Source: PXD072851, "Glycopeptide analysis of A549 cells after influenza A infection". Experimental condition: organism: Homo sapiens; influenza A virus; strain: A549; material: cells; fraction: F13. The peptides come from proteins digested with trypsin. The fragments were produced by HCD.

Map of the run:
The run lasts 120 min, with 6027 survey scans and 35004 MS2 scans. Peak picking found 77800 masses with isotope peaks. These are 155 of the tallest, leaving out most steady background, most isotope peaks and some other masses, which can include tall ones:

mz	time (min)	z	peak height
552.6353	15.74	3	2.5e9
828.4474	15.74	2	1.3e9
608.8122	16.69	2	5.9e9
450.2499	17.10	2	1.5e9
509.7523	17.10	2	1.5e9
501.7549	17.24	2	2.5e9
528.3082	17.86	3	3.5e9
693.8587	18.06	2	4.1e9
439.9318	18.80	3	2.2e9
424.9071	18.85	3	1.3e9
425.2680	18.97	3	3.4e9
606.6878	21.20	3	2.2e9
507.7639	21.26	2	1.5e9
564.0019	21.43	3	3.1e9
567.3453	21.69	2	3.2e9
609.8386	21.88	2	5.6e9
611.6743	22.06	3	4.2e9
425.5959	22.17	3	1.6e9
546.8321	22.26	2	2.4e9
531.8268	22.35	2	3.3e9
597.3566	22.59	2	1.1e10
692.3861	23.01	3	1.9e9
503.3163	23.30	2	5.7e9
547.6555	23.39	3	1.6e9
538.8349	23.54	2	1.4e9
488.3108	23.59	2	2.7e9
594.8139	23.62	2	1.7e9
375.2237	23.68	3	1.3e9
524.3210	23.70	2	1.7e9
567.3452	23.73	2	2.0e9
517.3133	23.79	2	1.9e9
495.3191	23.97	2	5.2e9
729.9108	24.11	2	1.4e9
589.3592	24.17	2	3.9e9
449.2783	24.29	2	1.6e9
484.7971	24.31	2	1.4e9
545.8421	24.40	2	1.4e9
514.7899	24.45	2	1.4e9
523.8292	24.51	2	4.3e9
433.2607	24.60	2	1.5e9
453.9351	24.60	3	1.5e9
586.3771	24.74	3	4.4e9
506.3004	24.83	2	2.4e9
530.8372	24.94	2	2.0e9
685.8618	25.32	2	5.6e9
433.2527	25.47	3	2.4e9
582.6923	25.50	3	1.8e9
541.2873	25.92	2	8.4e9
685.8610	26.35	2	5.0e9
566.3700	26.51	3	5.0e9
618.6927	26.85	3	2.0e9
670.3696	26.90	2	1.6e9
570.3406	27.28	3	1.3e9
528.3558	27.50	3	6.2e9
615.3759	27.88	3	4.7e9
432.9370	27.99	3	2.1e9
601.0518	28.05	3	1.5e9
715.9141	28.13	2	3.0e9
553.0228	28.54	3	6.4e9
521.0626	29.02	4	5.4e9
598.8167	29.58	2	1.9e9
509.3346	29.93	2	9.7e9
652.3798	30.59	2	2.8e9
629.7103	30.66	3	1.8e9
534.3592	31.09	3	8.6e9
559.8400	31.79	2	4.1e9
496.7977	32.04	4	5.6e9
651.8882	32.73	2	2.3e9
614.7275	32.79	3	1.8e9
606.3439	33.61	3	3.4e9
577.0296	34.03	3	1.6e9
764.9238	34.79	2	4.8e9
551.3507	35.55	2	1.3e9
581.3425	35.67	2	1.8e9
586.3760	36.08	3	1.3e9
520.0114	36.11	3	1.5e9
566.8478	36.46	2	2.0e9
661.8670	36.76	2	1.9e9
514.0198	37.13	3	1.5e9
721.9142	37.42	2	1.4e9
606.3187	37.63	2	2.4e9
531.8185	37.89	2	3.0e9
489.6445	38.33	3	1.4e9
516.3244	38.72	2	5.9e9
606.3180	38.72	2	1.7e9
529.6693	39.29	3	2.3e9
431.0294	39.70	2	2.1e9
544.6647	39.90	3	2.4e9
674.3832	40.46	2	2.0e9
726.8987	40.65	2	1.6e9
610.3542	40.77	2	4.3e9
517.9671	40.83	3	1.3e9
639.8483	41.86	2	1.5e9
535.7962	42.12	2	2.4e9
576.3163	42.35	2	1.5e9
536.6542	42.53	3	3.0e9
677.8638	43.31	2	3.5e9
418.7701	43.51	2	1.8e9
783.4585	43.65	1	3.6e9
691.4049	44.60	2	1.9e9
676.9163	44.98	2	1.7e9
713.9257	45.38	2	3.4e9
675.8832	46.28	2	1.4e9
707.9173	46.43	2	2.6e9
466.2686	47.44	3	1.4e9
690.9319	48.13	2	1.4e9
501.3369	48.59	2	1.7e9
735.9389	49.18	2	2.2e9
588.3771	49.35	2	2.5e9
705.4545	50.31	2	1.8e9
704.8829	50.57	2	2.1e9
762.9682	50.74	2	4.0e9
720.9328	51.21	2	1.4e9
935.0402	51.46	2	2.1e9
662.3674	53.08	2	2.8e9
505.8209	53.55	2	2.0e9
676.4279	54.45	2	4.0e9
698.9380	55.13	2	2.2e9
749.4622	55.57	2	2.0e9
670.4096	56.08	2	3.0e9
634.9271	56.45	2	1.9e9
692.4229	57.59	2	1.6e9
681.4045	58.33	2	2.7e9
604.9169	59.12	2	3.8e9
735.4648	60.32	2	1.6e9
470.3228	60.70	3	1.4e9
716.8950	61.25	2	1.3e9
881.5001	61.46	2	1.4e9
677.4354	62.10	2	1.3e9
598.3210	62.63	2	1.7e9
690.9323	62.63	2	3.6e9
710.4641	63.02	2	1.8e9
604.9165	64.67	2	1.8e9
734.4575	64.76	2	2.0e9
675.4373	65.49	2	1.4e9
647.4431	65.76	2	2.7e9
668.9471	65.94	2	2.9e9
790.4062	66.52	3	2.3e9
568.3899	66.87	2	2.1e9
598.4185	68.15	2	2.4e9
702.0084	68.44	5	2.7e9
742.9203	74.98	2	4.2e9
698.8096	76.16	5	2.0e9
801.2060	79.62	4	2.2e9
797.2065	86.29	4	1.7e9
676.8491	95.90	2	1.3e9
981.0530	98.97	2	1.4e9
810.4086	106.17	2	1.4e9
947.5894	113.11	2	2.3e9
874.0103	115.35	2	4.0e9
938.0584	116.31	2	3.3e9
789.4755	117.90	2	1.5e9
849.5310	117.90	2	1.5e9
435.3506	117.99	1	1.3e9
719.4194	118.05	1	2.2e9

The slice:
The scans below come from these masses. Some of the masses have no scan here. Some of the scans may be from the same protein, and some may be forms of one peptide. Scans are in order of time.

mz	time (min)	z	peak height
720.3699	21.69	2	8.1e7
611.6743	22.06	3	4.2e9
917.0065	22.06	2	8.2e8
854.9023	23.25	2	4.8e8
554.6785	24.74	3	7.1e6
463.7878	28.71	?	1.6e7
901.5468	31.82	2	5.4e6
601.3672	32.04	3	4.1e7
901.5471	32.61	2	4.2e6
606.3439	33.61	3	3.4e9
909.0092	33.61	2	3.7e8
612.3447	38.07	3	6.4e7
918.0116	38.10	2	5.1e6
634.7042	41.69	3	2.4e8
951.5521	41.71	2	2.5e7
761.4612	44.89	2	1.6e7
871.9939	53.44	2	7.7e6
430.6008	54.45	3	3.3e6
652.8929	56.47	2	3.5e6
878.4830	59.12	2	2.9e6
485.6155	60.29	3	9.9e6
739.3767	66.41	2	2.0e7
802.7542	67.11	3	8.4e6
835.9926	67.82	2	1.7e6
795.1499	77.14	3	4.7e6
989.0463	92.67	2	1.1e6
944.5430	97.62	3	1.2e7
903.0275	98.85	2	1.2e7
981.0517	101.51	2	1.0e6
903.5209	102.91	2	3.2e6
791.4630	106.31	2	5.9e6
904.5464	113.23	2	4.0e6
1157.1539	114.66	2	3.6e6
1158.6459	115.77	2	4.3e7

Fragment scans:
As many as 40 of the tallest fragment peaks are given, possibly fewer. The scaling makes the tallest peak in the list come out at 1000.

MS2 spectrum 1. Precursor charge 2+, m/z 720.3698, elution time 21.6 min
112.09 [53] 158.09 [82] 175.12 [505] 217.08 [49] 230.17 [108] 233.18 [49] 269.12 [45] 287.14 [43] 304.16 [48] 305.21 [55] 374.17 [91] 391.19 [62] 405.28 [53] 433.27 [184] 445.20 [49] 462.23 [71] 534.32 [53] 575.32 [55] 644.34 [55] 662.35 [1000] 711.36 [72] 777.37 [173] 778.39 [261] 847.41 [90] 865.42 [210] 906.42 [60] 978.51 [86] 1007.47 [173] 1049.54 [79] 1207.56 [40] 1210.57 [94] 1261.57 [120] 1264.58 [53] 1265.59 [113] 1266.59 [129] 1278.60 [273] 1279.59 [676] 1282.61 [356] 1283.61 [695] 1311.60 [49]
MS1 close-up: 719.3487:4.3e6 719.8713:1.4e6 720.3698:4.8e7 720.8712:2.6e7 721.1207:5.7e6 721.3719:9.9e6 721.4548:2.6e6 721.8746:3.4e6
Best match: [TMTpro]-QTEDSLASER (almost certain, 99%)
Protein: Kinectin (KTN1, Q86UP2)
Peaks accounted for:
112.09  imm R-17
158.09  y1-17
175.12  y1
217.08  internal SE
287.14  y2-17
304.16  y2
305.21  intact tag
374.17  y3-17
391.19  y3
405.28  a1
433.27  b1
445.20  y4-17
462.23  y4
534.32  b2
575.32  y5
644.34  y6-18
662.35  y6
711.36  p-18^2
777.37  y7
778.39  b4
847.41  b5-18
865.42  b5
906.42  y8
978.51  b6
1007.47  y9
1049.54  b7

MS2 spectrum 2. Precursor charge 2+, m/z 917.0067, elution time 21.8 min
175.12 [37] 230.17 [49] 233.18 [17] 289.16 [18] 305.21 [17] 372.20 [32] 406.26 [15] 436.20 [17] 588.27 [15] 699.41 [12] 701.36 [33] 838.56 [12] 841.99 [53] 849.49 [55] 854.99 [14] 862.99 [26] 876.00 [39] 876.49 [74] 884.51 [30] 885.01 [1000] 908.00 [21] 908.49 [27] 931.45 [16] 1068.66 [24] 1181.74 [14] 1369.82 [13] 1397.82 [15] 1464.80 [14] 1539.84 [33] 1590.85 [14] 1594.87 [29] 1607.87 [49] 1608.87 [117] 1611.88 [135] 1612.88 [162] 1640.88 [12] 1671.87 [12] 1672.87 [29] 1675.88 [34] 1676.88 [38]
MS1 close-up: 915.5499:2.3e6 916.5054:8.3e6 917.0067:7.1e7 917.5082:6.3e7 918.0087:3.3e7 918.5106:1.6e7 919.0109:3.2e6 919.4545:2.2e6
Best match: [TMTpro]-TK[TMTpro]TEISEM[Oxidation]NR (highly likely, 90%)
Protein: Keratin, type II cytoskeletal 8 (KRT8, P05787) (or a close relative)
Peaks accounted for:
175.12  y1
289.16  y2
305.21  intact tag
372.20  y3-64
406.26  b1
436.20  y3
588.27  y5-64
699.41  b7^2
701.36  y6-64
838.56  b2
885.01  p-64^2
908.00  p-18^2
908.49  p-17^2
931.45  y8-64
1068.66  b4
1181.74  b5
1369.82  a7
1397.82  b7
1640.88  b9-18

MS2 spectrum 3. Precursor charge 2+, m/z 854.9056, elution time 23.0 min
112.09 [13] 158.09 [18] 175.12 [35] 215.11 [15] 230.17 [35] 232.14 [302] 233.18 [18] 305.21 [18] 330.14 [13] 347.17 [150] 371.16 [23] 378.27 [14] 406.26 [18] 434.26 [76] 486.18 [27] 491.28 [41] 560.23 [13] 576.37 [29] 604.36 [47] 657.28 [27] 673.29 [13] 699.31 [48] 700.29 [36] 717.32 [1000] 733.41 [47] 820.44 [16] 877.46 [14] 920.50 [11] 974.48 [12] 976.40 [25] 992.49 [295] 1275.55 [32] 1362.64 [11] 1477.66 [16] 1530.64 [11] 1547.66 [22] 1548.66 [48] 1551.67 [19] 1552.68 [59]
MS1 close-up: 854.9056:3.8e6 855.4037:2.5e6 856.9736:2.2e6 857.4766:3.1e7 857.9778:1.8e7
Best match: [TMTpro]-EGIESGDPGTDDGR (almost certain, 99%)
Protein: Aspartyl/asparaginyl beta-hydroxylase (ASPH, Q12797)
Peaks accounted for:
112.09  imm R-17
158.09  y1-17
175.12  y1
215.11  y2-17
232.14  y2
305.21  intact tag
330.14  y3-17
347.17  y3
371.16  internal DPGT
406.26  a1
434.26  b1
486.18  internal PGTDD
491.28  b2
576.37  a3
604.36  b3
699.31  y7-18
700.29  y7-17
717.32  y7
733.41  b4
820.44  b5
877.46  b6
974.48  b7-18
976.40  y10
992.49  b7
1275.55  y13
1362.64  b11
1477.66  b12

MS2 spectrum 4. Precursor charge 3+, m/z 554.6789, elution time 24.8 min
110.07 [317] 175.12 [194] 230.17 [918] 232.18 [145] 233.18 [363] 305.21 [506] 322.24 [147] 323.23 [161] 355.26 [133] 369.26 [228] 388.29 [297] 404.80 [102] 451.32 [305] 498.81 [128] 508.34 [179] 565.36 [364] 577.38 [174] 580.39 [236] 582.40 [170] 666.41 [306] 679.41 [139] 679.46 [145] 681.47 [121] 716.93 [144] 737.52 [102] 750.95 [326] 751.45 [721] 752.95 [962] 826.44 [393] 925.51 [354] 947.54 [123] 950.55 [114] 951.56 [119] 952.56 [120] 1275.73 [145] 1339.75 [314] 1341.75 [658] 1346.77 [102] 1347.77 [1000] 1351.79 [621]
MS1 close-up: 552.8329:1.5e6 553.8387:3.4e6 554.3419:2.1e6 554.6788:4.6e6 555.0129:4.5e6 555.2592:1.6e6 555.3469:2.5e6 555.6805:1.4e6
Best match: [TMTpro]-K[TMTpro]VC[Carbamidomethyl]TGGK[TMTpro] (almost certain, 98%)
Protein: Serine/threonine-protein phosphatase 2A 55 kDa regulatory subunit B delta isoform (PPP2R2D, Q66LE6)
Peaks accounted for:
305.21  intact tag
369.26  b1^2
451.32  y1
498.81  b3^2
508.34  y2
565.36  y3
666.41  y4
737.52  b1
826.44  y5
925.51  y6

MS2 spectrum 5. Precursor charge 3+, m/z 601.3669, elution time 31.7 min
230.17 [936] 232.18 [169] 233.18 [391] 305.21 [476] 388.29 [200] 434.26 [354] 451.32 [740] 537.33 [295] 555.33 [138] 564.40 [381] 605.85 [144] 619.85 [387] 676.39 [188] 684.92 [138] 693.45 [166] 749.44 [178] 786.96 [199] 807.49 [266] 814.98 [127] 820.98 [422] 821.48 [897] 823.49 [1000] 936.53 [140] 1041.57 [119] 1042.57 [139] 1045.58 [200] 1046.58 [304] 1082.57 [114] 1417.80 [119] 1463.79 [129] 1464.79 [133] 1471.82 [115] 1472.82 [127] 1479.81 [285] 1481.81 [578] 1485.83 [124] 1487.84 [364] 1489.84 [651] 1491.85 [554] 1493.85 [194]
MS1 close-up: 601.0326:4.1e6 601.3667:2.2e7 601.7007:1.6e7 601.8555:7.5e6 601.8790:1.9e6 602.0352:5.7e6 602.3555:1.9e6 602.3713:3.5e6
Best match: [TMTpro]-EK[TMTpro]ENELK[TMTpro] (highly likely, 90%); or [TMTpro]-EK[TMTpro]ENEIK[TMTpro] (less likely, 10%)
The sequence fits with Ile and with Leu.
Protein: Kinectin (KTN1, Q86UP2) (or a close relative)
Peaks accounted for under the best match:
305.21  intact tag
434.26  b1
451.32  y1
555.33  b4^2
564.40  y2
619.85  b5^2
676.39  b6^2
684.92  y6^2
693.45  y3
807.49  y4
936.53  y5

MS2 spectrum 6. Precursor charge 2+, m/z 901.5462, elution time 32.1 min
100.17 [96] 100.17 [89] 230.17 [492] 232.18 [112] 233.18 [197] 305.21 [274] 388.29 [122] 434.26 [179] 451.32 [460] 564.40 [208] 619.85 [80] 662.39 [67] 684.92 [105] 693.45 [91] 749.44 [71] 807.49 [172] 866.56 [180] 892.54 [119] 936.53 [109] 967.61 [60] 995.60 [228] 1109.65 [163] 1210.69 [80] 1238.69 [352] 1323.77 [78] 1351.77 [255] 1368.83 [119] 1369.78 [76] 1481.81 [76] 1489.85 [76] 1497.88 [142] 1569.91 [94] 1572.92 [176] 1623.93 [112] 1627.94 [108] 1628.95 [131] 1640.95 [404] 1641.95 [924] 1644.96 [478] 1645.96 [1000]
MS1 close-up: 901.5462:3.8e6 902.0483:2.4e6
Same neutral mass as scan 5, in a different charge state and at about the same time. Shared peaks include that scan's b1, b5^2, y1, y2, y3, y4, y5 and y6^2.
Best match: [TMTpro]-EK[TMTpro]ENELK[TMTpro] (highly likely, 90%); or [TMTpro]-EK[TMTpro]ENEIK[TMTpro] (less likely, 10%)
The sequence fits with Ile and with Leu.
Protein: Kinectin (KTN1, Q86UP2) (or a close relative)
Peaks accounted for under the best match:
305.21  intact tag
434.26  b1
451.32  y1
564.40  y2
619.85  b5^2
684.92  y6^2
693.45  y3
807.49  y4
866.56  b2
892.54  p-18^2
936.53  y5
967.61  a3
995.60  b3
1109.65  b4
1210.69  a5
1238.69  b5
1323.77  a6
1351.77  b6
1368.83  y6

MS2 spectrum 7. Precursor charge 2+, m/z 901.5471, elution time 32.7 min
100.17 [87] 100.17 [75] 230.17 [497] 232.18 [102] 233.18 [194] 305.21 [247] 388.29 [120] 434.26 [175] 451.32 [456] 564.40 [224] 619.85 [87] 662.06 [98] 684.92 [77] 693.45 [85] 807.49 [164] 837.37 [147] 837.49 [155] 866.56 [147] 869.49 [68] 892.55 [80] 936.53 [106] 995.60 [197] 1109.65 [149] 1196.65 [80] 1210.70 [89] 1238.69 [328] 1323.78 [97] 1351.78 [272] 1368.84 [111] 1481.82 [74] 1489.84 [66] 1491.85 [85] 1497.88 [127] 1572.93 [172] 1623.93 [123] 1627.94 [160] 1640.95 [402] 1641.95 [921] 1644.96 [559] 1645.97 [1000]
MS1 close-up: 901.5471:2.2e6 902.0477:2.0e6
Same neutral mass as scan 5, in a different charge state. Recurring here: that scan's b1, b5^2, y1, y2, y3, y4, y5 and y6^2.
Best match: [TMTpro]-EK[TMTpro]ENELK[TMTpro] (highly likely, 90%); or [TMTpro]-EK[TMTpro]ENEIK[TMTpro] (less likely, 10%)
The sequence fits with Ile and with Leu.
Protein: Kinectin (KTN1, Q86UP2) (or a close relative)
Peaks accounted for under the best match:
305.21  intact tag
434.26  b1
451.32  y1
564.40  y2
619.85  b5^2
684.92  y6^2
693.45  y3
807.49  y4
866.56  b2
892.55  p-18^2
936.53  y5
995.60  b3
1109.65  b4
1210.70  a5
1238.69  b5
1323.78  a6
1351.78  b6
1368.84  y6

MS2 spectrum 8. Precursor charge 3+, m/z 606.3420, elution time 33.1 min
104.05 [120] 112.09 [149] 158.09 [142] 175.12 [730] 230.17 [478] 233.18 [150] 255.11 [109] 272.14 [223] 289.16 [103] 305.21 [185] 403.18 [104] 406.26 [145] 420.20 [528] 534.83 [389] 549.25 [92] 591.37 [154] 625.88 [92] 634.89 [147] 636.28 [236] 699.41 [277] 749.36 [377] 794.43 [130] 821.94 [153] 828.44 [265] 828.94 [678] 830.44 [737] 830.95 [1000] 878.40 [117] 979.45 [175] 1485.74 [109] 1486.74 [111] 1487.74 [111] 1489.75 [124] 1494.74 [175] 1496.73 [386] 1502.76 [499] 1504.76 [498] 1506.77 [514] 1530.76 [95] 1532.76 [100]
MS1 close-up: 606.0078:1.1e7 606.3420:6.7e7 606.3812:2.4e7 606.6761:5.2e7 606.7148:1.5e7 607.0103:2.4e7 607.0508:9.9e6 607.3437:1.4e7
Relative to scan 2, the neutral mass is about 15.99 Da lighter. The peaks in common include that scan's b1, b7^2, y1 and y2. Moved by the same mass: scan 2's y3 to 420.20.
Best match: [TMTpro]-TK[TMTpro]TEISEMNR (almost certain, 99%)
Protein: Keratin, type II cytoskeletal 8 (KRT8, P05787) (or a close relative)
Peaks accounted for:
104.05  imm M
112.09  imm R-17
158.09  y1-17
175.12  y1
272.14  y2-17
289.16  y2
305.21  intact tag
403.18  y3-17
406.26  b1
420.20  y3
534.83  b4^2
549.25  y4
591.37  b5^2
625.88  b6-18^2
634.89  b6^2
636.28  y5
699.41  b7^2
749.36  y6
878.40  y7
979.45  y8

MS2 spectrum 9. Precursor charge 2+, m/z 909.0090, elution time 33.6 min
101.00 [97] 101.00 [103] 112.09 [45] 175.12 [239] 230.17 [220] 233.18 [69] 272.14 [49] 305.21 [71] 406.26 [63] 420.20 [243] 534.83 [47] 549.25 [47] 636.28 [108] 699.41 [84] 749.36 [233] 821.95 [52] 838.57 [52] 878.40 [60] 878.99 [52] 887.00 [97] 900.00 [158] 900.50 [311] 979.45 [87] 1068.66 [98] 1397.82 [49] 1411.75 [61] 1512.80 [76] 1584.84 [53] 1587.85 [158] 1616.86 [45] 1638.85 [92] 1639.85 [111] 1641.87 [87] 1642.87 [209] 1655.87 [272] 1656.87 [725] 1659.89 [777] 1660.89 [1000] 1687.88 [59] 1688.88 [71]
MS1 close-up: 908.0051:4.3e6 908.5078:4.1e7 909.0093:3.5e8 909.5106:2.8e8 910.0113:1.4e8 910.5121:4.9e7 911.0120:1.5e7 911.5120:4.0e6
The same neutral mass as scan 8, at another charge. The peaks in common include scan 8's b7^2, y1, y3, y4, y5, y6, y7 and y8.
Best match: [TMTpro]-TK[TMTpro]TEISEMNR (almost certain, 99%)
Protein: Keratin, type II cytoskeletal 8 (KRT8, P05787) (or a close relative)
Peaks accounted for:
112.09  imm R-17
175.12  y1
272.14  y2-17
305.21  intact tag
406.26  b1
420.20  y3
549.25  y4
636.28  y5
699.41  b7^2
749.36  y6
821.95  b9^2
838.57  b2
878.40  y7
900.00  p-18^2
900.50  p-17^2
979.45  y8
1068.66  b4
1397.82  b7
1411.75  y9

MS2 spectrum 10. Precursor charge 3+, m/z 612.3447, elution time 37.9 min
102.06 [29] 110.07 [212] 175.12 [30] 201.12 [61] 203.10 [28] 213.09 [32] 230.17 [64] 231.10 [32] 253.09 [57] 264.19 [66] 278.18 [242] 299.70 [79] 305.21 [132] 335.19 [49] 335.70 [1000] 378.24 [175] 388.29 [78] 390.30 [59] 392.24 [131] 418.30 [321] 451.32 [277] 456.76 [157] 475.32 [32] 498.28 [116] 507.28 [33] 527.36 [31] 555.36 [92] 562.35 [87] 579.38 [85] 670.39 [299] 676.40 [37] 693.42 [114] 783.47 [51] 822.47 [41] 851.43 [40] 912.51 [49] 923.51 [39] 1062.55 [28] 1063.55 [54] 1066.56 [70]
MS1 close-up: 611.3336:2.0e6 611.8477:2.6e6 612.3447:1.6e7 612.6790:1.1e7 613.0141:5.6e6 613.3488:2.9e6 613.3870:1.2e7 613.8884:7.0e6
Best match: [TMTpro]-LHDIETENQK[TMTpro] (almost certain, 99%)
Protein: Homeobox protein cut-like 1 (CUX1, P39880)
Peaks accounted for:
102.06  imm E
110.07  imm H
203.10  internal ET-28
213.09  internal ET-18
231.10  internal ET
253.09  internal HD
278.18  b2^2
305.21  intact tag
335.70  b3^2
390.30  a1
392.24  b4^2
418.30  b1
451.32  y1
456.76  b5^2
498.28  b6-18^2
507.28  b6^2
527.36  a2
555.36  b2
562.35  y2-17
579.38  y2
670.39  b3
676.40  y3-17
693.42  y3
783.47  b4
822.47  y4
912.51  b5
923.51  y5

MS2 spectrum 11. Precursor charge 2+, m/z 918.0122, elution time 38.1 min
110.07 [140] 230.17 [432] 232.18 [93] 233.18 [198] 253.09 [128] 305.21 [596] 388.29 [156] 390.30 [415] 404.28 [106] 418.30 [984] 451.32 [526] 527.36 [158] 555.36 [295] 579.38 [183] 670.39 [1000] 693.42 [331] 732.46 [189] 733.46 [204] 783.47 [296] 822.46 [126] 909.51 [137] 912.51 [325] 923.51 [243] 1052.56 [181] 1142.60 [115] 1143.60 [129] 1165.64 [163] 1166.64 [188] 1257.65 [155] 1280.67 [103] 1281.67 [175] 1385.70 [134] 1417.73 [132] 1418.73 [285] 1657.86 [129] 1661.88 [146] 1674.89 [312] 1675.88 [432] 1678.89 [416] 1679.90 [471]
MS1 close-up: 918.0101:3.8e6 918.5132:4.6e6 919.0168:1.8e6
Same neutral mass as scan 10, in a different charge state and at about the same time. The peaks in common include that scan's b3, b4, b5, y1, y2, y3, y4 and y5.
Best match: [TMTpro]-LHDIETENQK[TMTpro] (almost certain, 99%)
Protein: Homeobox protein cut-like 1 (CUX1, P39880)
Peaks accounted for:
110.07  imm H
253.09  internal HD
305.21  intact tag
390.30  a1
418.30  b1
451.32  y1
527.36  a2
555.36  b2
579.38  y2
670.39  b3
693.42  y3
783.47  b4
822.46  y4
909.51  p-17^2
912.51  b5
923.51  y5
1052.56  y6
1142.60  b7
1143.60  b7 iso1
1165.64  y7
1166.64  y7 iso1
1280.67  y8
1417.73  y9

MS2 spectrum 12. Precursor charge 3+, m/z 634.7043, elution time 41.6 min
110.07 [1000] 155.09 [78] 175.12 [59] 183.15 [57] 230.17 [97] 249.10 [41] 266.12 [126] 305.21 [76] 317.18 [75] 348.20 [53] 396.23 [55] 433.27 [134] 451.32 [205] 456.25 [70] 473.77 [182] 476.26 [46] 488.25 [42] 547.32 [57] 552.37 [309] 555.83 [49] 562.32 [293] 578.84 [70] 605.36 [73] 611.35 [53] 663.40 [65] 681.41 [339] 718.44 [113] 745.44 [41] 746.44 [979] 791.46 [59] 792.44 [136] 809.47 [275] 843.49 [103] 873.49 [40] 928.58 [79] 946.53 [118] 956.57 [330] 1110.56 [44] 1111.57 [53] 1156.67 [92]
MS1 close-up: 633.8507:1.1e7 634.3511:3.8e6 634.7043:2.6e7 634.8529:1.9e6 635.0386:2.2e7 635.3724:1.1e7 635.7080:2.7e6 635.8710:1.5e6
Best match: [TMTpro]-QEALPLHQETK[TMTpro] (almost certain, 99%)
Protein: Kinectin (KTN1, Q86UP2)
Peaks accounted for:
110.07  imm H
266.12  internal HQ
305.21  intact tag
348.20  internal PLH
396.23  y4-18^2
433.27  b1
451.32  y1
473.77  y5^2
476.26  internal PLHQ
547.32  b7^2
552.37  y2
562.32  b2
578.84  y7^2
605.36  a3
611.35  b8^2
663.40  y3-18
681.41  y3
718.44  a4
746.44  b4
791.46  y4-18
792.44  y4-17
809.47  y4
843.49  b5
928.58  a6
946.53  y5
956.57  b6
1156.67  y7

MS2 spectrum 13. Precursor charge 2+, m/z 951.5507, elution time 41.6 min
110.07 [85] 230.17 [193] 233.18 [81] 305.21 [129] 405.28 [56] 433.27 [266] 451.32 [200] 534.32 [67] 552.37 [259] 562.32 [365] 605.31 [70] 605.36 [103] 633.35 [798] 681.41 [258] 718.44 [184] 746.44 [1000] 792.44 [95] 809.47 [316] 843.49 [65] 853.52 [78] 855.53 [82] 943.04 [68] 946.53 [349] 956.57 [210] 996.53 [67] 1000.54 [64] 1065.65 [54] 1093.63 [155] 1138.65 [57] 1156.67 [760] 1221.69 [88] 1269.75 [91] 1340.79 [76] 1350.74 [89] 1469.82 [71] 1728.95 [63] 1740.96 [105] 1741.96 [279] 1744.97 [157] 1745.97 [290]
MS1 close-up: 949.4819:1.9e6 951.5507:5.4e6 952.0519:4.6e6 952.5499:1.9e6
Same neutral mass as scan 12, at another charge and at about the same time. Recurring here: scan 12's b5, b6, y1, y2, y3, y4, y5 and y7.
Best match: [TMTpro]-QEALPLHQETK[TMTpro] (almost certain, 99%)
Protein: Kinectin (KTN1, Q86UP2)
Peaks accounted for:
110.07  imm H
305.21  intact tag
405.28  a1
433.27  b1
451.32  y1
534.32  a2
552.37  y2
562.32  b2
605.31  internal PLHQE
605.36  a3
633.35  b3
681.41  y3
718.44  a4
746.44  b4
792.44  y4-17
809.47  y4
843.49  b5
943.04  p-17^2
946.53  y5
956.57  b6
1093.63  b7
1138.65  y7-18
1156.67  y7
1221.69  b8
1269.75  y8
1340.79  y9
1350.74  b9
1469.82  y10

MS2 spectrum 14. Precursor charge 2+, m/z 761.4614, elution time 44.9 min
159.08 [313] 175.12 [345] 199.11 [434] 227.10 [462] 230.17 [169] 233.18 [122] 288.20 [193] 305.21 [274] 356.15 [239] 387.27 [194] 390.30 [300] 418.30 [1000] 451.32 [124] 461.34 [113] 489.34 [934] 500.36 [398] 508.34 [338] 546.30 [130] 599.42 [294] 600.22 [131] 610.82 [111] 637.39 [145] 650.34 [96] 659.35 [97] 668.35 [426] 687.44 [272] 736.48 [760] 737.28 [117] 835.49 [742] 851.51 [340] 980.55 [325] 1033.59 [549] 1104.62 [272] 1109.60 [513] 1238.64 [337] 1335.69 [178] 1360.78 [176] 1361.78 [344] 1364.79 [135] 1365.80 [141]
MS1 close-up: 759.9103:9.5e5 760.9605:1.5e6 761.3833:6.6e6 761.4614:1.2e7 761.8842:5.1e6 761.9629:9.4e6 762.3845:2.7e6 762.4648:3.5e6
Best match: [TMTpro]-LAPTPTEGK[TMTpro] (almost certain, 99%)
Protein: MICAL-like protein 2 (MICALL2, Q8IY33)
Peaks accounted for:
305.21  intact tag
390.30  a1
418.30  b1
451.32  y1
461.34  a2
489.34  b2
508.34  y2
637.39  y3
687.44  b4
835.49  y5
1033.59  y7
1104.62  y8

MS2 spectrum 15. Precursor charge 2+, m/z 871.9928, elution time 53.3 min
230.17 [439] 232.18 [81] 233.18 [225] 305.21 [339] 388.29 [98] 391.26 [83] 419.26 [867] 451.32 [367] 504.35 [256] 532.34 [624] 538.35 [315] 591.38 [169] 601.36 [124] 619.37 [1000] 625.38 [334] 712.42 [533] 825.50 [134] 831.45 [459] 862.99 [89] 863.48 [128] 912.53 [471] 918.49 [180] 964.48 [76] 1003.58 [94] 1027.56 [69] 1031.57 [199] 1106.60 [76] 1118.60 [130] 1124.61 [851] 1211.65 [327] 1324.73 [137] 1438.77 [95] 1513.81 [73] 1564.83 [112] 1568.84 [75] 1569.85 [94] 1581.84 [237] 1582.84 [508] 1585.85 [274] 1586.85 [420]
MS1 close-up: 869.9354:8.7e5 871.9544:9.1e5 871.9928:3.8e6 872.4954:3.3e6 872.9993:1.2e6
Best match: [TMTpro]-NLSPDSLSSSK[TMTpro] (almost certain, 99%)
Protein: Probable ATP-dependent RNA helicase DDX60-like (DDX60L, Q5H9U9)
Peaks accounted for:
305.21  intact tag
391.26  a1
419.26  b1
451.32  y1
504.35  a2
532.34  b2
538.35  y2
591.38  a3
601.36  b3-18
619.37  b3
625.38  y3
712.42  y4
825.50  y5
831.45  b5
862.99  p-18^2
863.48  p-17^2
912.53  y6
918.49  b6
1003.58  a7
1027.56  y7
1031.57  b7
1106.60  y8-18
1118.60  b8
1124.61  y8
1211.65  y9
1324.73  y10

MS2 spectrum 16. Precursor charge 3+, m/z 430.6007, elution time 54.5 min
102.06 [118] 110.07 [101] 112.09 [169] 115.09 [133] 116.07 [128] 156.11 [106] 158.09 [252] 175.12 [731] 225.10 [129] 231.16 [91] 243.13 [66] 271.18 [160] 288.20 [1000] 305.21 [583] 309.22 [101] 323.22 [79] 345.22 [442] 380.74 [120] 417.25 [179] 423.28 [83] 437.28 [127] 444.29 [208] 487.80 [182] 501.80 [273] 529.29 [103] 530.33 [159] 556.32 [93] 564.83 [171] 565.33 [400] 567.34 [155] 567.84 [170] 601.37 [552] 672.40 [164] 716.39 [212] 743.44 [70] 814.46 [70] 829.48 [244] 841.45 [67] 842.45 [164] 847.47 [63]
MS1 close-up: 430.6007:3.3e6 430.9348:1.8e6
Best match: [TMTpro]-RLDALELR (almost certain, 99%)
Protein: MICAL-like protein 2 (MICALL2, Q8IY33)
Peaks accounted for:
102.06  imm E
112.09  imm R-17
158.09  y1-17
175.12  y1
231.16  b1^2
243.13  internal LE
271.18  y2-17
288.20  y2
305.21  intact tag
345.22  b3^2
380.74  b4^2
417.25  y3
437.28  b5^2
501.80  b6^2
530.33  y4
601.37  y5
672.40  b3-17
716.39  y6
743.44  b4-17
829.48  y7

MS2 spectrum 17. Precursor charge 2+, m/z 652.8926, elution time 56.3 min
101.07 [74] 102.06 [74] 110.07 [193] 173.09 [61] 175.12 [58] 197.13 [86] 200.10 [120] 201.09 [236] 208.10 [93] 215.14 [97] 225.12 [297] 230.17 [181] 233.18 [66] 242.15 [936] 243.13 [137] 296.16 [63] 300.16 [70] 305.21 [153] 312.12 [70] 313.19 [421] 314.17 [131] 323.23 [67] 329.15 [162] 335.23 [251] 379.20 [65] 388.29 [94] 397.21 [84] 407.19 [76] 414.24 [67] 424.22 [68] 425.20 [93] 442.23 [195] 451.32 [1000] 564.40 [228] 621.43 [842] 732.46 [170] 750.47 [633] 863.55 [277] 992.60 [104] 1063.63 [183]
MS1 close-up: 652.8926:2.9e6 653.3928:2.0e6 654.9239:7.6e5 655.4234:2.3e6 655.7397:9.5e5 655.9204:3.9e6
Best match: LQAEIEGLK[TMTpro] (almost certain, 99%)
Protein: Keratin, type II cytoskeletal 8 (KRT8, P05787) (or a close relative)
Peaks accounted for:
101.07  imm Q
102.06  imm E
173.09  internal AE-28
200.10  internal QA
201.09  internal AE
215.14  internal EI-28
225.12  b2-17
242.15  b2
243.13  internal EI
296.16  b3-17
300.16  internal IEG
305.21  intact tag
313.19  b3
314.17  internal AEI
329.15  internal QAE
414.24  a4
424.22  b4-18
425.20  b4-17
442.23  b4
451.32  y1
564.40  y2
621.43  y3
732.46  y4-18
750.47  y4
863.55  y5
992.60  y6
1063.63  y7

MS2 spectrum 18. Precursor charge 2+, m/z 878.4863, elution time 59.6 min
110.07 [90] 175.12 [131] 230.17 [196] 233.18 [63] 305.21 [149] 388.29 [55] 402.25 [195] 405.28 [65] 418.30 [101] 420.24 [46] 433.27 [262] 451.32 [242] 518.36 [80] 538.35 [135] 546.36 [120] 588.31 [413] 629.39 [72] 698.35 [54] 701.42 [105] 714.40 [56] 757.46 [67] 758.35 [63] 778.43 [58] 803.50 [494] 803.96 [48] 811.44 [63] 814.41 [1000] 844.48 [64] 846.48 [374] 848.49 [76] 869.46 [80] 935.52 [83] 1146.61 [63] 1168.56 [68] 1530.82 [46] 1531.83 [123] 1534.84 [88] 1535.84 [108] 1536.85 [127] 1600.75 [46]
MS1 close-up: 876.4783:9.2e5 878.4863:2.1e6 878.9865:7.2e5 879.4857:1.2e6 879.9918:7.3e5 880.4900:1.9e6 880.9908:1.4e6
Best match: [TMTpro]-QLM[Oxidation]QSFYSK[TMTpro] (almost certain, 99%)
Protein: Homeobox protein cut-like 1 (CUX1, P39880)
Peaks accounted for:
305.21  intact tag
405.28  a1
433.27  b1
451.32  y1
518.36  a2
538.35  y2
546.36  b2
629.39  b3-64
701.42  y3
757.46  b4-64
844.48  b5-64
846.48  p-64^2
848.49  y4
935.52  y5
1146.61  y7-64

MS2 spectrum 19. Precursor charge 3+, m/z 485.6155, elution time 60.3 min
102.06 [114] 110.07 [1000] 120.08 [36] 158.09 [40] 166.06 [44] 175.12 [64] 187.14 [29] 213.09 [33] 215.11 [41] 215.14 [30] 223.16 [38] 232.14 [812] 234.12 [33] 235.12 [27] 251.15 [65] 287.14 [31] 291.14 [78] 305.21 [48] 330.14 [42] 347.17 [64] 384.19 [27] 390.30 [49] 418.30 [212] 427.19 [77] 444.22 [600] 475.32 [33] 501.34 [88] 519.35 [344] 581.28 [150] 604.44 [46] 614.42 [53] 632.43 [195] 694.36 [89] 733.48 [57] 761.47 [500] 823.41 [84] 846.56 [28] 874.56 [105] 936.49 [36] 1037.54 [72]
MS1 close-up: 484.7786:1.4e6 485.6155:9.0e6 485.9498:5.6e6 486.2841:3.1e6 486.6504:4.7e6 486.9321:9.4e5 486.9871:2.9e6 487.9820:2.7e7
Best match: [TMTpro]-LTIELHPDGR (almost certain, 99%)
Protein: Transcription initiation factor TFIID subunit 7 (TAF7, Q15545)
Peaks accounted for:
102.06  imm E
110.07  imm H
158.09  y1-17
175.12  y1
187.14  internal TI-28
213.09  internal PD
215.11  y2-17
215.14  internal TI
223.16  internal LH-28
232.14  y2
235.12  internal HP
251.15  internal LH
291.14  y5^2
305.21  intact tag
330.14  y3-17
347.17  y3
390.30  a1
418.30  b1
427.19  y4-17
444.22  y4
501.34  b2-18
519.35  b2
581.28  y5
604.44  a3
614.42  b3-18
632.43  b3
694.36  y6
733.48  a4
761.47  b4
823.41  y7
846.56  a5
874.56  b5
936.49  y8
1037.54  y9

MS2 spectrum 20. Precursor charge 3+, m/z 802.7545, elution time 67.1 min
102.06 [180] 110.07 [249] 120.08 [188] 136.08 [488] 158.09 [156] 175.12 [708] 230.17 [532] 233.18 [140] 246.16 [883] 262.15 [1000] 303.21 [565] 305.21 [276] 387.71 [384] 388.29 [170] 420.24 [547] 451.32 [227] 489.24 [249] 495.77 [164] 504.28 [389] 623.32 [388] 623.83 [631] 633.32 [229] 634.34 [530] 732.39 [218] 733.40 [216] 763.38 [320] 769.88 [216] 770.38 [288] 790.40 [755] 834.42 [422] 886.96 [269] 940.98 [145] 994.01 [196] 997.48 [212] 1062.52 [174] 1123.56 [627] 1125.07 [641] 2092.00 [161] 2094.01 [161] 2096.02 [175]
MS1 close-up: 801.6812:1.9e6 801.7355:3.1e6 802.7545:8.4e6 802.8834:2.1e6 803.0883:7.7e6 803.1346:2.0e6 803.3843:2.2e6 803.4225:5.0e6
Best match: [TMTpro]-DVDEAYMNK[TMTpro]VELESR (almost certain, 99%)
Protein: Keratin, type II cytoskeletal 8 (KRT8, P05787) (or a close relative)
Peaks accounted for:
102.06  imm E
136.08  imm Y
158.09  y1-17
175.12  y1
262.15  y2
305.21  intact tag
420.24  b1
504.28  y4
633.32  y5
634.34  b3
732.39  y6
763.38  b4
834.42  b5
886.96  y12^2
994.01  y14^2
997.48  b6

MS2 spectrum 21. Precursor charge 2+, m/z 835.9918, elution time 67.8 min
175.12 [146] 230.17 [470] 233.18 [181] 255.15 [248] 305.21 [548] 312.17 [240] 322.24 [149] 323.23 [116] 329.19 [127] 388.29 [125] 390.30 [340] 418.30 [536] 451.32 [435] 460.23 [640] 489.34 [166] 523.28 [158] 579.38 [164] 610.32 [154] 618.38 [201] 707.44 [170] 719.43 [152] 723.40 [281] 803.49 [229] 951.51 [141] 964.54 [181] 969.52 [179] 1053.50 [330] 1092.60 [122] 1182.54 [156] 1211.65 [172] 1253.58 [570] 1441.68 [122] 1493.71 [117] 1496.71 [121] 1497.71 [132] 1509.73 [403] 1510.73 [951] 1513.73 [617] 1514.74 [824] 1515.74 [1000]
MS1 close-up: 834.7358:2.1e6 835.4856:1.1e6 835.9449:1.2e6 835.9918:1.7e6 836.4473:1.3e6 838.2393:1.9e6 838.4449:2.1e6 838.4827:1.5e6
Best match: [TMTpro]-W[Dioxidation]SLLQQQK[TMTpro] (about even, 40%)
Protein: Keratin, type II cytoskeletal 8 (KRT8, P05787) (or a close relative), if the peptide is right
Peaks accounted for:
305.21  intact tag
451.32  y1
523.28  b1
579.38  y2
610.32  b2
707.44  y3
723.40  b3
964.54  b5
1092.60  b6

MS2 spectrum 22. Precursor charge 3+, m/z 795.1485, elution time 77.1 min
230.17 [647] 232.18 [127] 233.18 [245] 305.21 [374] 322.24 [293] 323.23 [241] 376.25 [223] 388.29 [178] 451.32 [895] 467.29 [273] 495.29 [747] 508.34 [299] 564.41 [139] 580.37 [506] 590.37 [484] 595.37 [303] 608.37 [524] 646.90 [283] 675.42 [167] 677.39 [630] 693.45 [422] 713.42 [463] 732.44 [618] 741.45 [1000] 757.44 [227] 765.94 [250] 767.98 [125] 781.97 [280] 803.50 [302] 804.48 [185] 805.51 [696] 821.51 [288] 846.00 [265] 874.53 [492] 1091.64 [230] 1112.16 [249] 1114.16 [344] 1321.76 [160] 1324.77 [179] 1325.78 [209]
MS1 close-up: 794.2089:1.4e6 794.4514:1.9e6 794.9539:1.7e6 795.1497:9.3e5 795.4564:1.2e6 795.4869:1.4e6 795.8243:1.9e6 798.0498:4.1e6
Best match: [TMTpro]-ALK[TMTpro]EEIGNVQLEK[TMTpro] (almost certain, 99%)
Protein: Kinectin (KTN1, Q86UP2)
Peaks accounted for:
305.21  intact tag
376.25  b1
451.32  y1
580.37  y2
590.37  b5^2
646.90  b6^2
675.42  b7^2
693.45  y3
732.44  b8^2
781.97  b9^2
803.50  y4-18
804.48  y4-17
821.51  y4
846.00  b10^2
1091.64  y7

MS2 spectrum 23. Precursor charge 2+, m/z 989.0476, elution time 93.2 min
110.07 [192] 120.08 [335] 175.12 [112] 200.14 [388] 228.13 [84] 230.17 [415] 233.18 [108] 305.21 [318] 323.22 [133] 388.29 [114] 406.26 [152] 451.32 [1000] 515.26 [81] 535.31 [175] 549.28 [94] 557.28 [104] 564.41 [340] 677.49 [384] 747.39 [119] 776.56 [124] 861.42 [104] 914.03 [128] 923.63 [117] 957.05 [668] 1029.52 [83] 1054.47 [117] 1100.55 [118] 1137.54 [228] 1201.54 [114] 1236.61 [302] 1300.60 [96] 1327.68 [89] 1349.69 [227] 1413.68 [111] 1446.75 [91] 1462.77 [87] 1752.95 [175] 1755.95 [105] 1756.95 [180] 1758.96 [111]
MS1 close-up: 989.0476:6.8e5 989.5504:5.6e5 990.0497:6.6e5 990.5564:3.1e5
Best match: [TMTpro]-TEM[Oxidation]ENEFVLIK[TMTpro] (almost certain, 99%)
Protein: Keratin, type II cytoskeletal 8 (KRT8, P05787) (or a close relative)
Peaks accounted for:
120.08  imm F
305.21  intact tag
406.26  b1
451.32  y1
535.31  b2
564.41  y2
677.49  y3
747.39  b4-64
776.56  y4
861.42  b5-64
923.63  y5
957.05  p-64^2
1054.47  b6
1137.54  b7-64
1201.54  b7
1236.61  b8-64
1300.60  b8
1349.69  b9-64
1413.68  b9
1462.77  b10-64

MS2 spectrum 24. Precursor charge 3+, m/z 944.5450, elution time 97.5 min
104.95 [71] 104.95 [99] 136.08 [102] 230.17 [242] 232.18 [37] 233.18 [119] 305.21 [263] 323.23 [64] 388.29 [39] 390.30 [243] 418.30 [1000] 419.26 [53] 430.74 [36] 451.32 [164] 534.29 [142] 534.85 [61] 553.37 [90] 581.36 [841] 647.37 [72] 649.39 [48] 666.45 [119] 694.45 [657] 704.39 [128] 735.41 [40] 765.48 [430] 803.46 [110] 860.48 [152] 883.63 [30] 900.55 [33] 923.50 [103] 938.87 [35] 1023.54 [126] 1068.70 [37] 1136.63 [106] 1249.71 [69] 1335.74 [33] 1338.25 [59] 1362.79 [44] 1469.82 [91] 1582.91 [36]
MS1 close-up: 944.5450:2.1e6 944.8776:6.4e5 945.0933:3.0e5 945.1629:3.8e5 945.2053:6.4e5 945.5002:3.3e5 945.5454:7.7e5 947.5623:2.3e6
Best match: [TMTpro]-NDLGVGYLLIGDNDNAK[TMTpro]K[TMTpro] (almost certain, 99%)
Protein: Aspartyl/asparaginyl beta-hydroxylase (ASPH, Q12797)
Peaks accounted for:
136.08  imm Y
305.21  intact tag
419.26  b1
451.32  y1
534.29  b2
534.85  y4^2
647.37  b3
649.39  y6^2
704.39  b4
735.41  y8^2
803.46  b5
860.48  b6
883.63  y2
938.87  p-17^3
1023.54  b7
1068.70  y4
1136.63  b8
1249.71  b9
1362.79  b10
1469.82  y8
1582.91  y9

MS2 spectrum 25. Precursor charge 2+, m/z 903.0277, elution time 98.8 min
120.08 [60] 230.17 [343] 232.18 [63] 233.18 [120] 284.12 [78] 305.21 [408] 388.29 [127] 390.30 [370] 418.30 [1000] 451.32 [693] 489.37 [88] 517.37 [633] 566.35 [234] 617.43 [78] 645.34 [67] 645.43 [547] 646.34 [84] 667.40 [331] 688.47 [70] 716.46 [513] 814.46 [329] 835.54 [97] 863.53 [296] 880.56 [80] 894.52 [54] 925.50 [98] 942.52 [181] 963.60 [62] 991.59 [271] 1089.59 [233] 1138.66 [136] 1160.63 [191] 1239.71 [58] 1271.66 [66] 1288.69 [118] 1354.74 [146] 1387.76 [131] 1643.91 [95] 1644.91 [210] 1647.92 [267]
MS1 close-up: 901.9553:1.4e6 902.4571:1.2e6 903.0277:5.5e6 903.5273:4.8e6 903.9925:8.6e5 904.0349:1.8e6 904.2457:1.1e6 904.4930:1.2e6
Best match: [TMTpro]-LVQAFQFTDK[TMTpro] (almost certain, 99%)
Protein: Peroxiredoxin-1 (PRDX1, Q06830)
Peaks accounted for:
120.08  imm F
305.21  intact tag
390.30  a1
418.30  b1
451.32  y1
489.37  a2
517.37  b2
566.35  y2
617.43  a3
645.43  b3
667.40  y3
688.47  a4
716.46  b4
814.46  y4
835.54  a5
863.53  b5
894.52  p-17^2
925.50  y5-17
942.52  y5
963.60  a6
991.59  b6
1089.59  y6
1138.66  b7
1160.63  y7
1239.71  b8
1271.66  y8-17
1288.69  y8
1354.74  b9
1387.76  y9

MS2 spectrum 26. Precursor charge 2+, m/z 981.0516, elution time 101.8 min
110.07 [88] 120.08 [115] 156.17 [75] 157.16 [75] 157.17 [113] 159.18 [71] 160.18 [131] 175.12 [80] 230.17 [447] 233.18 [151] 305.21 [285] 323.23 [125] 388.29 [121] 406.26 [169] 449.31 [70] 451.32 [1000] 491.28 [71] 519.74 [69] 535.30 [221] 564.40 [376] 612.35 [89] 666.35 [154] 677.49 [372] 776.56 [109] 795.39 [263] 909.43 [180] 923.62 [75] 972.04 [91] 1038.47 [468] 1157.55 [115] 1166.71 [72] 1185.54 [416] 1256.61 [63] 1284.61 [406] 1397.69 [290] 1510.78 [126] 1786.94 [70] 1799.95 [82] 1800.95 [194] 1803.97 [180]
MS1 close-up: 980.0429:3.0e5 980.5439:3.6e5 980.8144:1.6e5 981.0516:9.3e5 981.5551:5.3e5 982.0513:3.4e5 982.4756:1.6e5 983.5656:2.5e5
Compared with scan 23, this peptide measures about 15.99 Da lighter. The peaks in common include scan 23's b1, b2, y1, y2, y3, y4 and y5. Shifted by that mass: that scan's b6 to 1038.47, b7 to 1185.54, b8 to 1284.61, b9 to 1397.69.
Best match: [TMTpro]-TEMENEFVLIK[TMTpro] (almost certain, 99%)
Protein: Keratin, type II cytoskeletal 8 (KRT8, P05787) (or a close relative)
Peaks accounted for:
120.08  imm F
305.21  intact tag
406.26  b1
451.32  y1
535.30  b2
564.40  y2
666.35  b3
677.49  y3
776.56  y4
795.39  b4
909.43  b5
923.62  y5
972.04  p-18^2
1038.47  b6
1157.55  a7
1166.71  y7
1185.54  b7
1256.61  a8
1284.61  b8
1397.69  b9
1510.78  b10

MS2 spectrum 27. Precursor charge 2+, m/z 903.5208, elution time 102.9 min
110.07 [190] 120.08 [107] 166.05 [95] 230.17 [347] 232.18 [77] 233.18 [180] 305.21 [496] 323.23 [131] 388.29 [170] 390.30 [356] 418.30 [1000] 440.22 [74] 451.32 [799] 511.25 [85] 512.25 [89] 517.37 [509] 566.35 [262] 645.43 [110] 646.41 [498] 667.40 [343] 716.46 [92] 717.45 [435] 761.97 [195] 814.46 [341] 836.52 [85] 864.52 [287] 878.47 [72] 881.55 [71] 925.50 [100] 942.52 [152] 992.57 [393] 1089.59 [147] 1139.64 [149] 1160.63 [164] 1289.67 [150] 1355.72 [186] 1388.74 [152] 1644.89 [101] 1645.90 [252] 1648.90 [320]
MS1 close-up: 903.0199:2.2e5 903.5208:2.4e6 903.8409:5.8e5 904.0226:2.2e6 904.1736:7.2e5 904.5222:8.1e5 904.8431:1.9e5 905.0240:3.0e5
Relative to scan 25, the neutral mass is about 0.99 Da heavier. The peaks in common include scan 25's b2, y1, y2, y3, y4, y5, y6 and y7. Moved by the same mass: scan 25's b3 to 646.41, b4 to 717.45, b5 to 864.52, b6 to 992.57, b7 to 1139.64.
Best match: [TMTpro]-LVQ[Deamidated]AFQFTDK[TMTpro] (almost certain, 99%)
Protein: Peroxiredoxin-1 (PRDX1, Q06830)
Peaks accounted for:
120.08  imm F
305.21  intact tag
390.30  a1
418.30  b1
451.32  y1
517.37  b2
566.35  y2
646.41  b3
667.40  y3
717.45  b4
814.46  y4
836.52  a5
864.52  b5
925.50  y5-17
942.52  y5
992.57  b6
1089.59  y6
1139.64  b7
1160.63  y7
1289.67  y8
1355.72  b9
1388.74  y9

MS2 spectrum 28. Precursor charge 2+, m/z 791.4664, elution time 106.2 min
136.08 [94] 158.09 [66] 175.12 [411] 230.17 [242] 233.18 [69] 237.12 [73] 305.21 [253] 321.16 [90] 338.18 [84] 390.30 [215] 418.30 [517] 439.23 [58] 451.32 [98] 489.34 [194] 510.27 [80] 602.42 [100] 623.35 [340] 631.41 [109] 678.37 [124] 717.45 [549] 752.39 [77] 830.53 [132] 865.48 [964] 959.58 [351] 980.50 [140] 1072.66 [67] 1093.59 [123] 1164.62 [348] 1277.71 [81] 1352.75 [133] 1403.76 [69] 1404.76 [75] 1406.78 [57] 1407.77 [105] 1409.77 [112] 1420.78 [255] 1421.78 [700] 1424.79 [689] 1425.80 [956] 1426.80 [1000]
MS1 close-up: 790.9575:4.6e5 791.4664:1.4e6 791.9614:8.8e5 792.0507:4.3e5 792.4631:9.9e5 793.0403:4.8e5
Best match: [TMTpro]-LALDIEIATYR (more likely than not, 75%); or [TMTpro]-LALDLEIATYR (less likely, 25%)
The sequence fits with Ile and with Leu.
Protein: Keratin, type II cytoskeletal 8 (KRT8, P05787) (or a close relative)
Peaks accounted for under the best match:
136.08  imm Y
158.09  y1-17
175.12  y1
305.21  intact tag
321.16  y2-17
338.18  y2
390.30  a1
418.30  b1
439.23  y3
489.34  b2
510.27  y4
602.42  b3
623.35  y5
717.45  b4
752.39  y6
830.53  b5
865.48  y7
959.58  b6
980.50  y8
1072.66  b7
1093.59  y9
1164.62  y10

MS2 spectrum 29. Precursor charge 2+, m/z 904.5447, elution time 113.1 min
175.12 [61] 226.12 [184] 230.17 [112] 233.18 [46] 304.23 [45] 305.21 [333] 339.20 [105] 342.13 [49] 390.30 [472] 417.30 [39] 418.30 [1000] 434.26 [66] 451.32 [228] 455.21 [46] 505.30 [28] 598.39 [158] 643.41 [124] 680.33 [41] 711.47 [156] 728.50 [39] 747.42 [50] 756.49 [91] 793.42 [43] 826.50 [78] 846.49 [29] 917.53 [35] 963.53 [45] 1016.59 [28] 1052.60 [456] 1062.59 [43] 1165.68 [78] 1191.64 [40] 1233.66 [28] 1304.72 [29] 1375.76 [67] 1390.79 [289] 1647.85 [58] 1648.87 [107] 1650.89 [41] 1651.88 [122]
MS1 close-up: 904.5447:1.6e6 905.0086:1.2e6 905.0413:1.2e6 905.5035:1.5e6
Best match: [TMTpro]-IPQLPEDLFK[TMTpro] (almost certain, 99%)
Protein: Exportin-4 (XPO4, Q9C0E2)
Peaks accounted for:
226.12  internal PQ
305.21  intact tag
339.20  internal PQL
342.13  internal PED
390.30  a1
418.30  b1
451.32  y1
455.21  internal LPED
598.39  y2
643.41  b3
680.33  internal PQLPED
711.47  y3
728.50  a4
756.49  b4
826.50  y4
1052.60  y6
1165.68  y7
1390.79  y9
Probably co-isolated: [TMTpro]-EALEVAVAGTELFR (2+, m/z 905.01): y1 175.12, b2 505.30, b4 747.42, y7 793.42, b5 846.49, b6 917.53, y9 963.53, b7 1016.59, y10 1062.59, y11 1191.64, y12 1304.72, y13 1375.76

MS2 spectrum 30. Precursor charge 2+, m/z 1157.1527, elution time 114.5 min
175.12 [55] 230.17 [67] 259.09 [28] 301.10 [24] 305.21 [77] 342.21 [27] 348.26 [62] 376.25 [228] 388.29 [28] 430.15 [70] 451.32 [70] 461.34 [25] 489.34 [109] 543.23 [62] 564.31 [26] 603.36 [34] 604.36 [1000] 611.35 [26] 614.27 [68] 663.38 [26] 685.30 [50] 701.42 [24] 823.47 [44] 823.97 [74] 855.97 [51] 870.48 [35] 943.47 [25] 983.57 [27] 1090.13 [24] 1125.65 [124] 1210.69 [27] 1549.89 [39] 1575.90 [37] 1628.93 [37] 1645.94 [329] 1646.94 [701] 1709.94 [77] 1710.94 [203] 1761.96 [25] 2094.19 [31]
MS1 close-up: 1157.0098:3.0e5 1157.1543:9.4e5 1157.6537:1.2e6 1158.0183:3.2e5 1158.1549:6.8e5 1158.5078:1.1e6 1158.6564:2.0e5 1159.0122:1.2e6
Best match: [TMTpro]-ALDPPQLQVISNAM[Oxidation]NLLR (highly likely, 90%)
Protein: ATP-dependent RNA helicase DHX29 (DHX29, Q7Z478)
Peaks accounted for:
175.12  y1
305.21  intact tag
348.26  a1
376.25  b1
461.34  a2
489.34  b2
564.31  internal PPQLQ
604.36  b3
663.38  internal PPQLQV
701.42  b4
870.48  y8-64
983.57  y9-64
1210.69  y11-64
1645.94  y15-64
1709.94  y15

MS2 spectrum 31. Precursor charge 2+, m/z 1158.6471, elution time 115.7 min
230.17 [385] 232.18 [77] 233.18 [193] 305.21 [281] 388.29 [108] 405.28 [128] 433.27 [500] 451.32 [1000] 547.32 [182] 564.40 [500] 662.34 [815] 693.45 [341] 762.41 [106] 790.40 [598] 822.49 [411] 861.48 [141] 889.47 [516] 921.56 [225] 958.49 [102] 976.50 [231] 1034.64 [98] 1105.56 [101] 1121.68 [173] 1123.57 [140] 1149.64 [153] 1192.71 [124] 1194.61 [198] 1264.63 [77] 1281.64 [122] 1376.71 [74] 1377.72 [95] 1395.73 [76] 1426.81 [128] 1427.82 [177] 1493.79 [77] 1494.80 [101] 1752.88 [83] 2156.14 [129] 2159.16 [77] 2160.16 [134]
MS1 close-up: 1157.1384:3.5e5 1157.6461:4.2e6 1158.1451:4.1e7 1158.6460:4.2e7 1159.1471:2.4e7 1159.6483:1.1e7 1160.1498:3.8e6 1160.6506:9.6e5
Best match: [TMTpro]-QNDQVSFASLVEELK[TMTpro] picked at isotope +1 (almost certain, 99%)
Protein: Kinectin (KTN1, Q86UP2)
Peaks accounted for:
305.21  intact tag
405.28  a1
433.27  b1
451.32  y1
547.32  b2
564.40  y2
662.34  b3
693.45  y3
762.41  a4
790.40  b4
822.49  y4
861.48  a5
889.47  b5
921.56  y5
958.49  b6-18
976.50  b6
1034.64  y6
1105.56  b7-18
1121.68  y7
1123.57  b7
1149.64  p-17^2
1192.71  y8
1194.61  b8
1281.64  b9
1376.71  b10-18
1377.72  b10-18 iso1
1426.81  y10
1427.82  y10 iso1
1493.79  b11
1494.80  b11 iso1

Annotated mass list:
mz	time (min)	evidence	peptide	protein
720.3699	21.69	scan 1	[TMTpro]-QTEDSLASER	KTN1
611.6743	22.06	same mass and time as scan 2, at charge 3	[TMTpro]-TK[TMTpro]TEISEM[Oxidation]NR	KRT8 (or a close relative)
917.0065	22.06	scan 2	[TMTpro]-TK[TMTpro]TEISEM[Oxidation]NR	KRT8 (or a close relative)
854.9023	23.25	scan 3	[TMTpro]-EGIESGDPGTDDGR	ASPH
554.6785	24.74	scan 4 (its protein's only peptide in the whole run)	[TMTpro]-K[TMTpro]VC[Carbamidomethyl]TGGK[TMTpro]	PPP2R2D (rests on one peptide)
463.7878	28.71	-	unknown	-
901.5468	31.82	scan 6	[TMTpro]-EK[TMTpro]ENELK[TMTpro]	KTN1 (or a close relative)
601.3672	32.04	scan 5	[TMTpro]-EK[TMTpro]ENELK[TMTpro]	KTN1 (or a close relative)
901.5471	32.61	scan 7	[TMTpro]-EK[TMTpro]ENELK[TMTpro]	KTN1 (or a close relative)
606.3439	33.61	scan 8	[TMTpro]-TK[TMTpro]TEISEMNR	KRT8 (or a close relative)
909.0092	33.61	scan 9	[TMTpro]-TK[TMTpro]TEISEMNR	KRT8 (or a close relative)
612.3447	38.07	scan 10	[TMTpro]-LHDIETENQK[TMTpro]	CUX1
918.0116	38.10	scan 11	[TMTpro]-LHDIETENQK[TMTpro]	CUX1
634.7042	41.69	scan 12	[TMTpro]-QEALPLHQETK[TMTpro]	KTN1
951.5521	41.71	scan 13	[TMTpro]-QEALPLHQETK[TMTpro]	KTN1
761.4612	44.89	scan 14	[TMTpro]-LAPTPTEGK[TMTpro]	MICALL2
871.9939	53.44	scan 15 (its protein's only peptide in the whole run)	[TMTpro]-NLSPDSLSSSK[TMTpro]	DDX60L (rests on one peptide)
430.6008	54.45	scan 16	[TMTpro]-RLDALELR	MICALL2
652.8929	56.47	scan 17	LQAEIEGLK[TMTpro]	KRT8 (or a close relative)
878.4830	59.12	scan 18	[TMTpro]-QLM[Oxidation]QSFYSK[TMTpro]	CUX1
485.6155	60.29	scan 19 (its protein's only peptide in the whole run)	[TMTpro]-LTIELHPDGR	TAF7 (rests on one peptide)
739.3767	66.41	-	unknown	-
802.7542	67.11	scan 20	[TMTpro]-DVDEAYMNK[TMTpro]VELESR	KRT8 (or a close relative)
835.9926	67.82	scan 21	[TMTpro]-W[Dioxidation]SLLQQQK[TMTpro] (only a guess)	KRT8 (or a close relative), if the peptide is right
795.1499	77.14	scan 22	[TMTpro]-ALK[TMTpro]EEIGNVQLEK[TMTpro]	KTN1
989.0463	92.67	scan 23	[TMTpro]-TEM[Oxidation]ENEFVLIK[TMTpro]	KRT8 (or a close relative)
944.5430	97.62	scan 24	[TMTpro]-NDLGVGYLLIGDNDNAK[TMTpro]K[TMTpro]	ASPH
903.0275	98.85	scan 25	[TMTpro]-LVQAFQFTDK[TMTpro]	PRDX1
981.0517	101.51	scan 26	[TMTpro]-TEMENEFVLIK[TMTpro]	KRT8 (or a close relative)
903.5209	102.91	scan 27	[TMTpro]-LVQ[Deamidated]AFQFTDK[TMTpro]	PRDX1
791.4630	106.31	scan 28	[TMTpro]-LALDIEIATYR (I or L uncertain)	KRT8 (or a close relative)
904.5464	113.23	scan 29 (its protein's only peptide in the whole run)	[TMTpro]-IPQLPEDLFK[TMTpro]	XPO4 (rests on one peptide)
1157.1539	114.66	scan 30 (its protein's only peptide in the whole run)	[TMTpro]-ALDPPQLQVISNAM[Oxidation]NLLR	DHX29 (rests on one peptide)
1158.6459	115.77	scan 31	[TMTpro]-QNDQVSFASLVEELK[TMTpro] picked at isotope +1	KTN1

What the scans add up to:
- Scans 1, 5, 6, 7, 12, 13, 22 and 31: 5 peptides of Kinectin (KTN1, Q86UP2). These scans cover residues 191-201, 618-627, 786-800, 840-852 and 937-943 of its 1357 residues. 1 of the peptides could also come from a close relative.
- Scans 2, 8, 9, 17, 20, 23, 26 and 28: 5 peptides of Keratin, type II cytoskeletal 8 (KRT8, P05787). These scans cover residues 187-197, 199-213, 303-312, 317-325 and 382-392 of its 483 residues. 1 of the peptides could also come from a close relative. Scan 21 may belong here too.
- Scans 3 and 24: 2 peptides of Aspartyl/asparaginyl beta-hydroxylase (ASPH, Q12797). These scans cover residues 458-475 and 513-526 of its 758 residues.
- Scans 10, 11 and 18: 2 peptides of Homeobox protein cut-like 1 (CUX1, P39880). These scans cover residues 108-117 and 487-495 of its 1505 residues.
- Scans 14 and 16: 2 peptides of MICAL-like protein 2 (MICALL2, Q8IY33). These scans cover residues 327-335 and 750-757 of its 904 residues.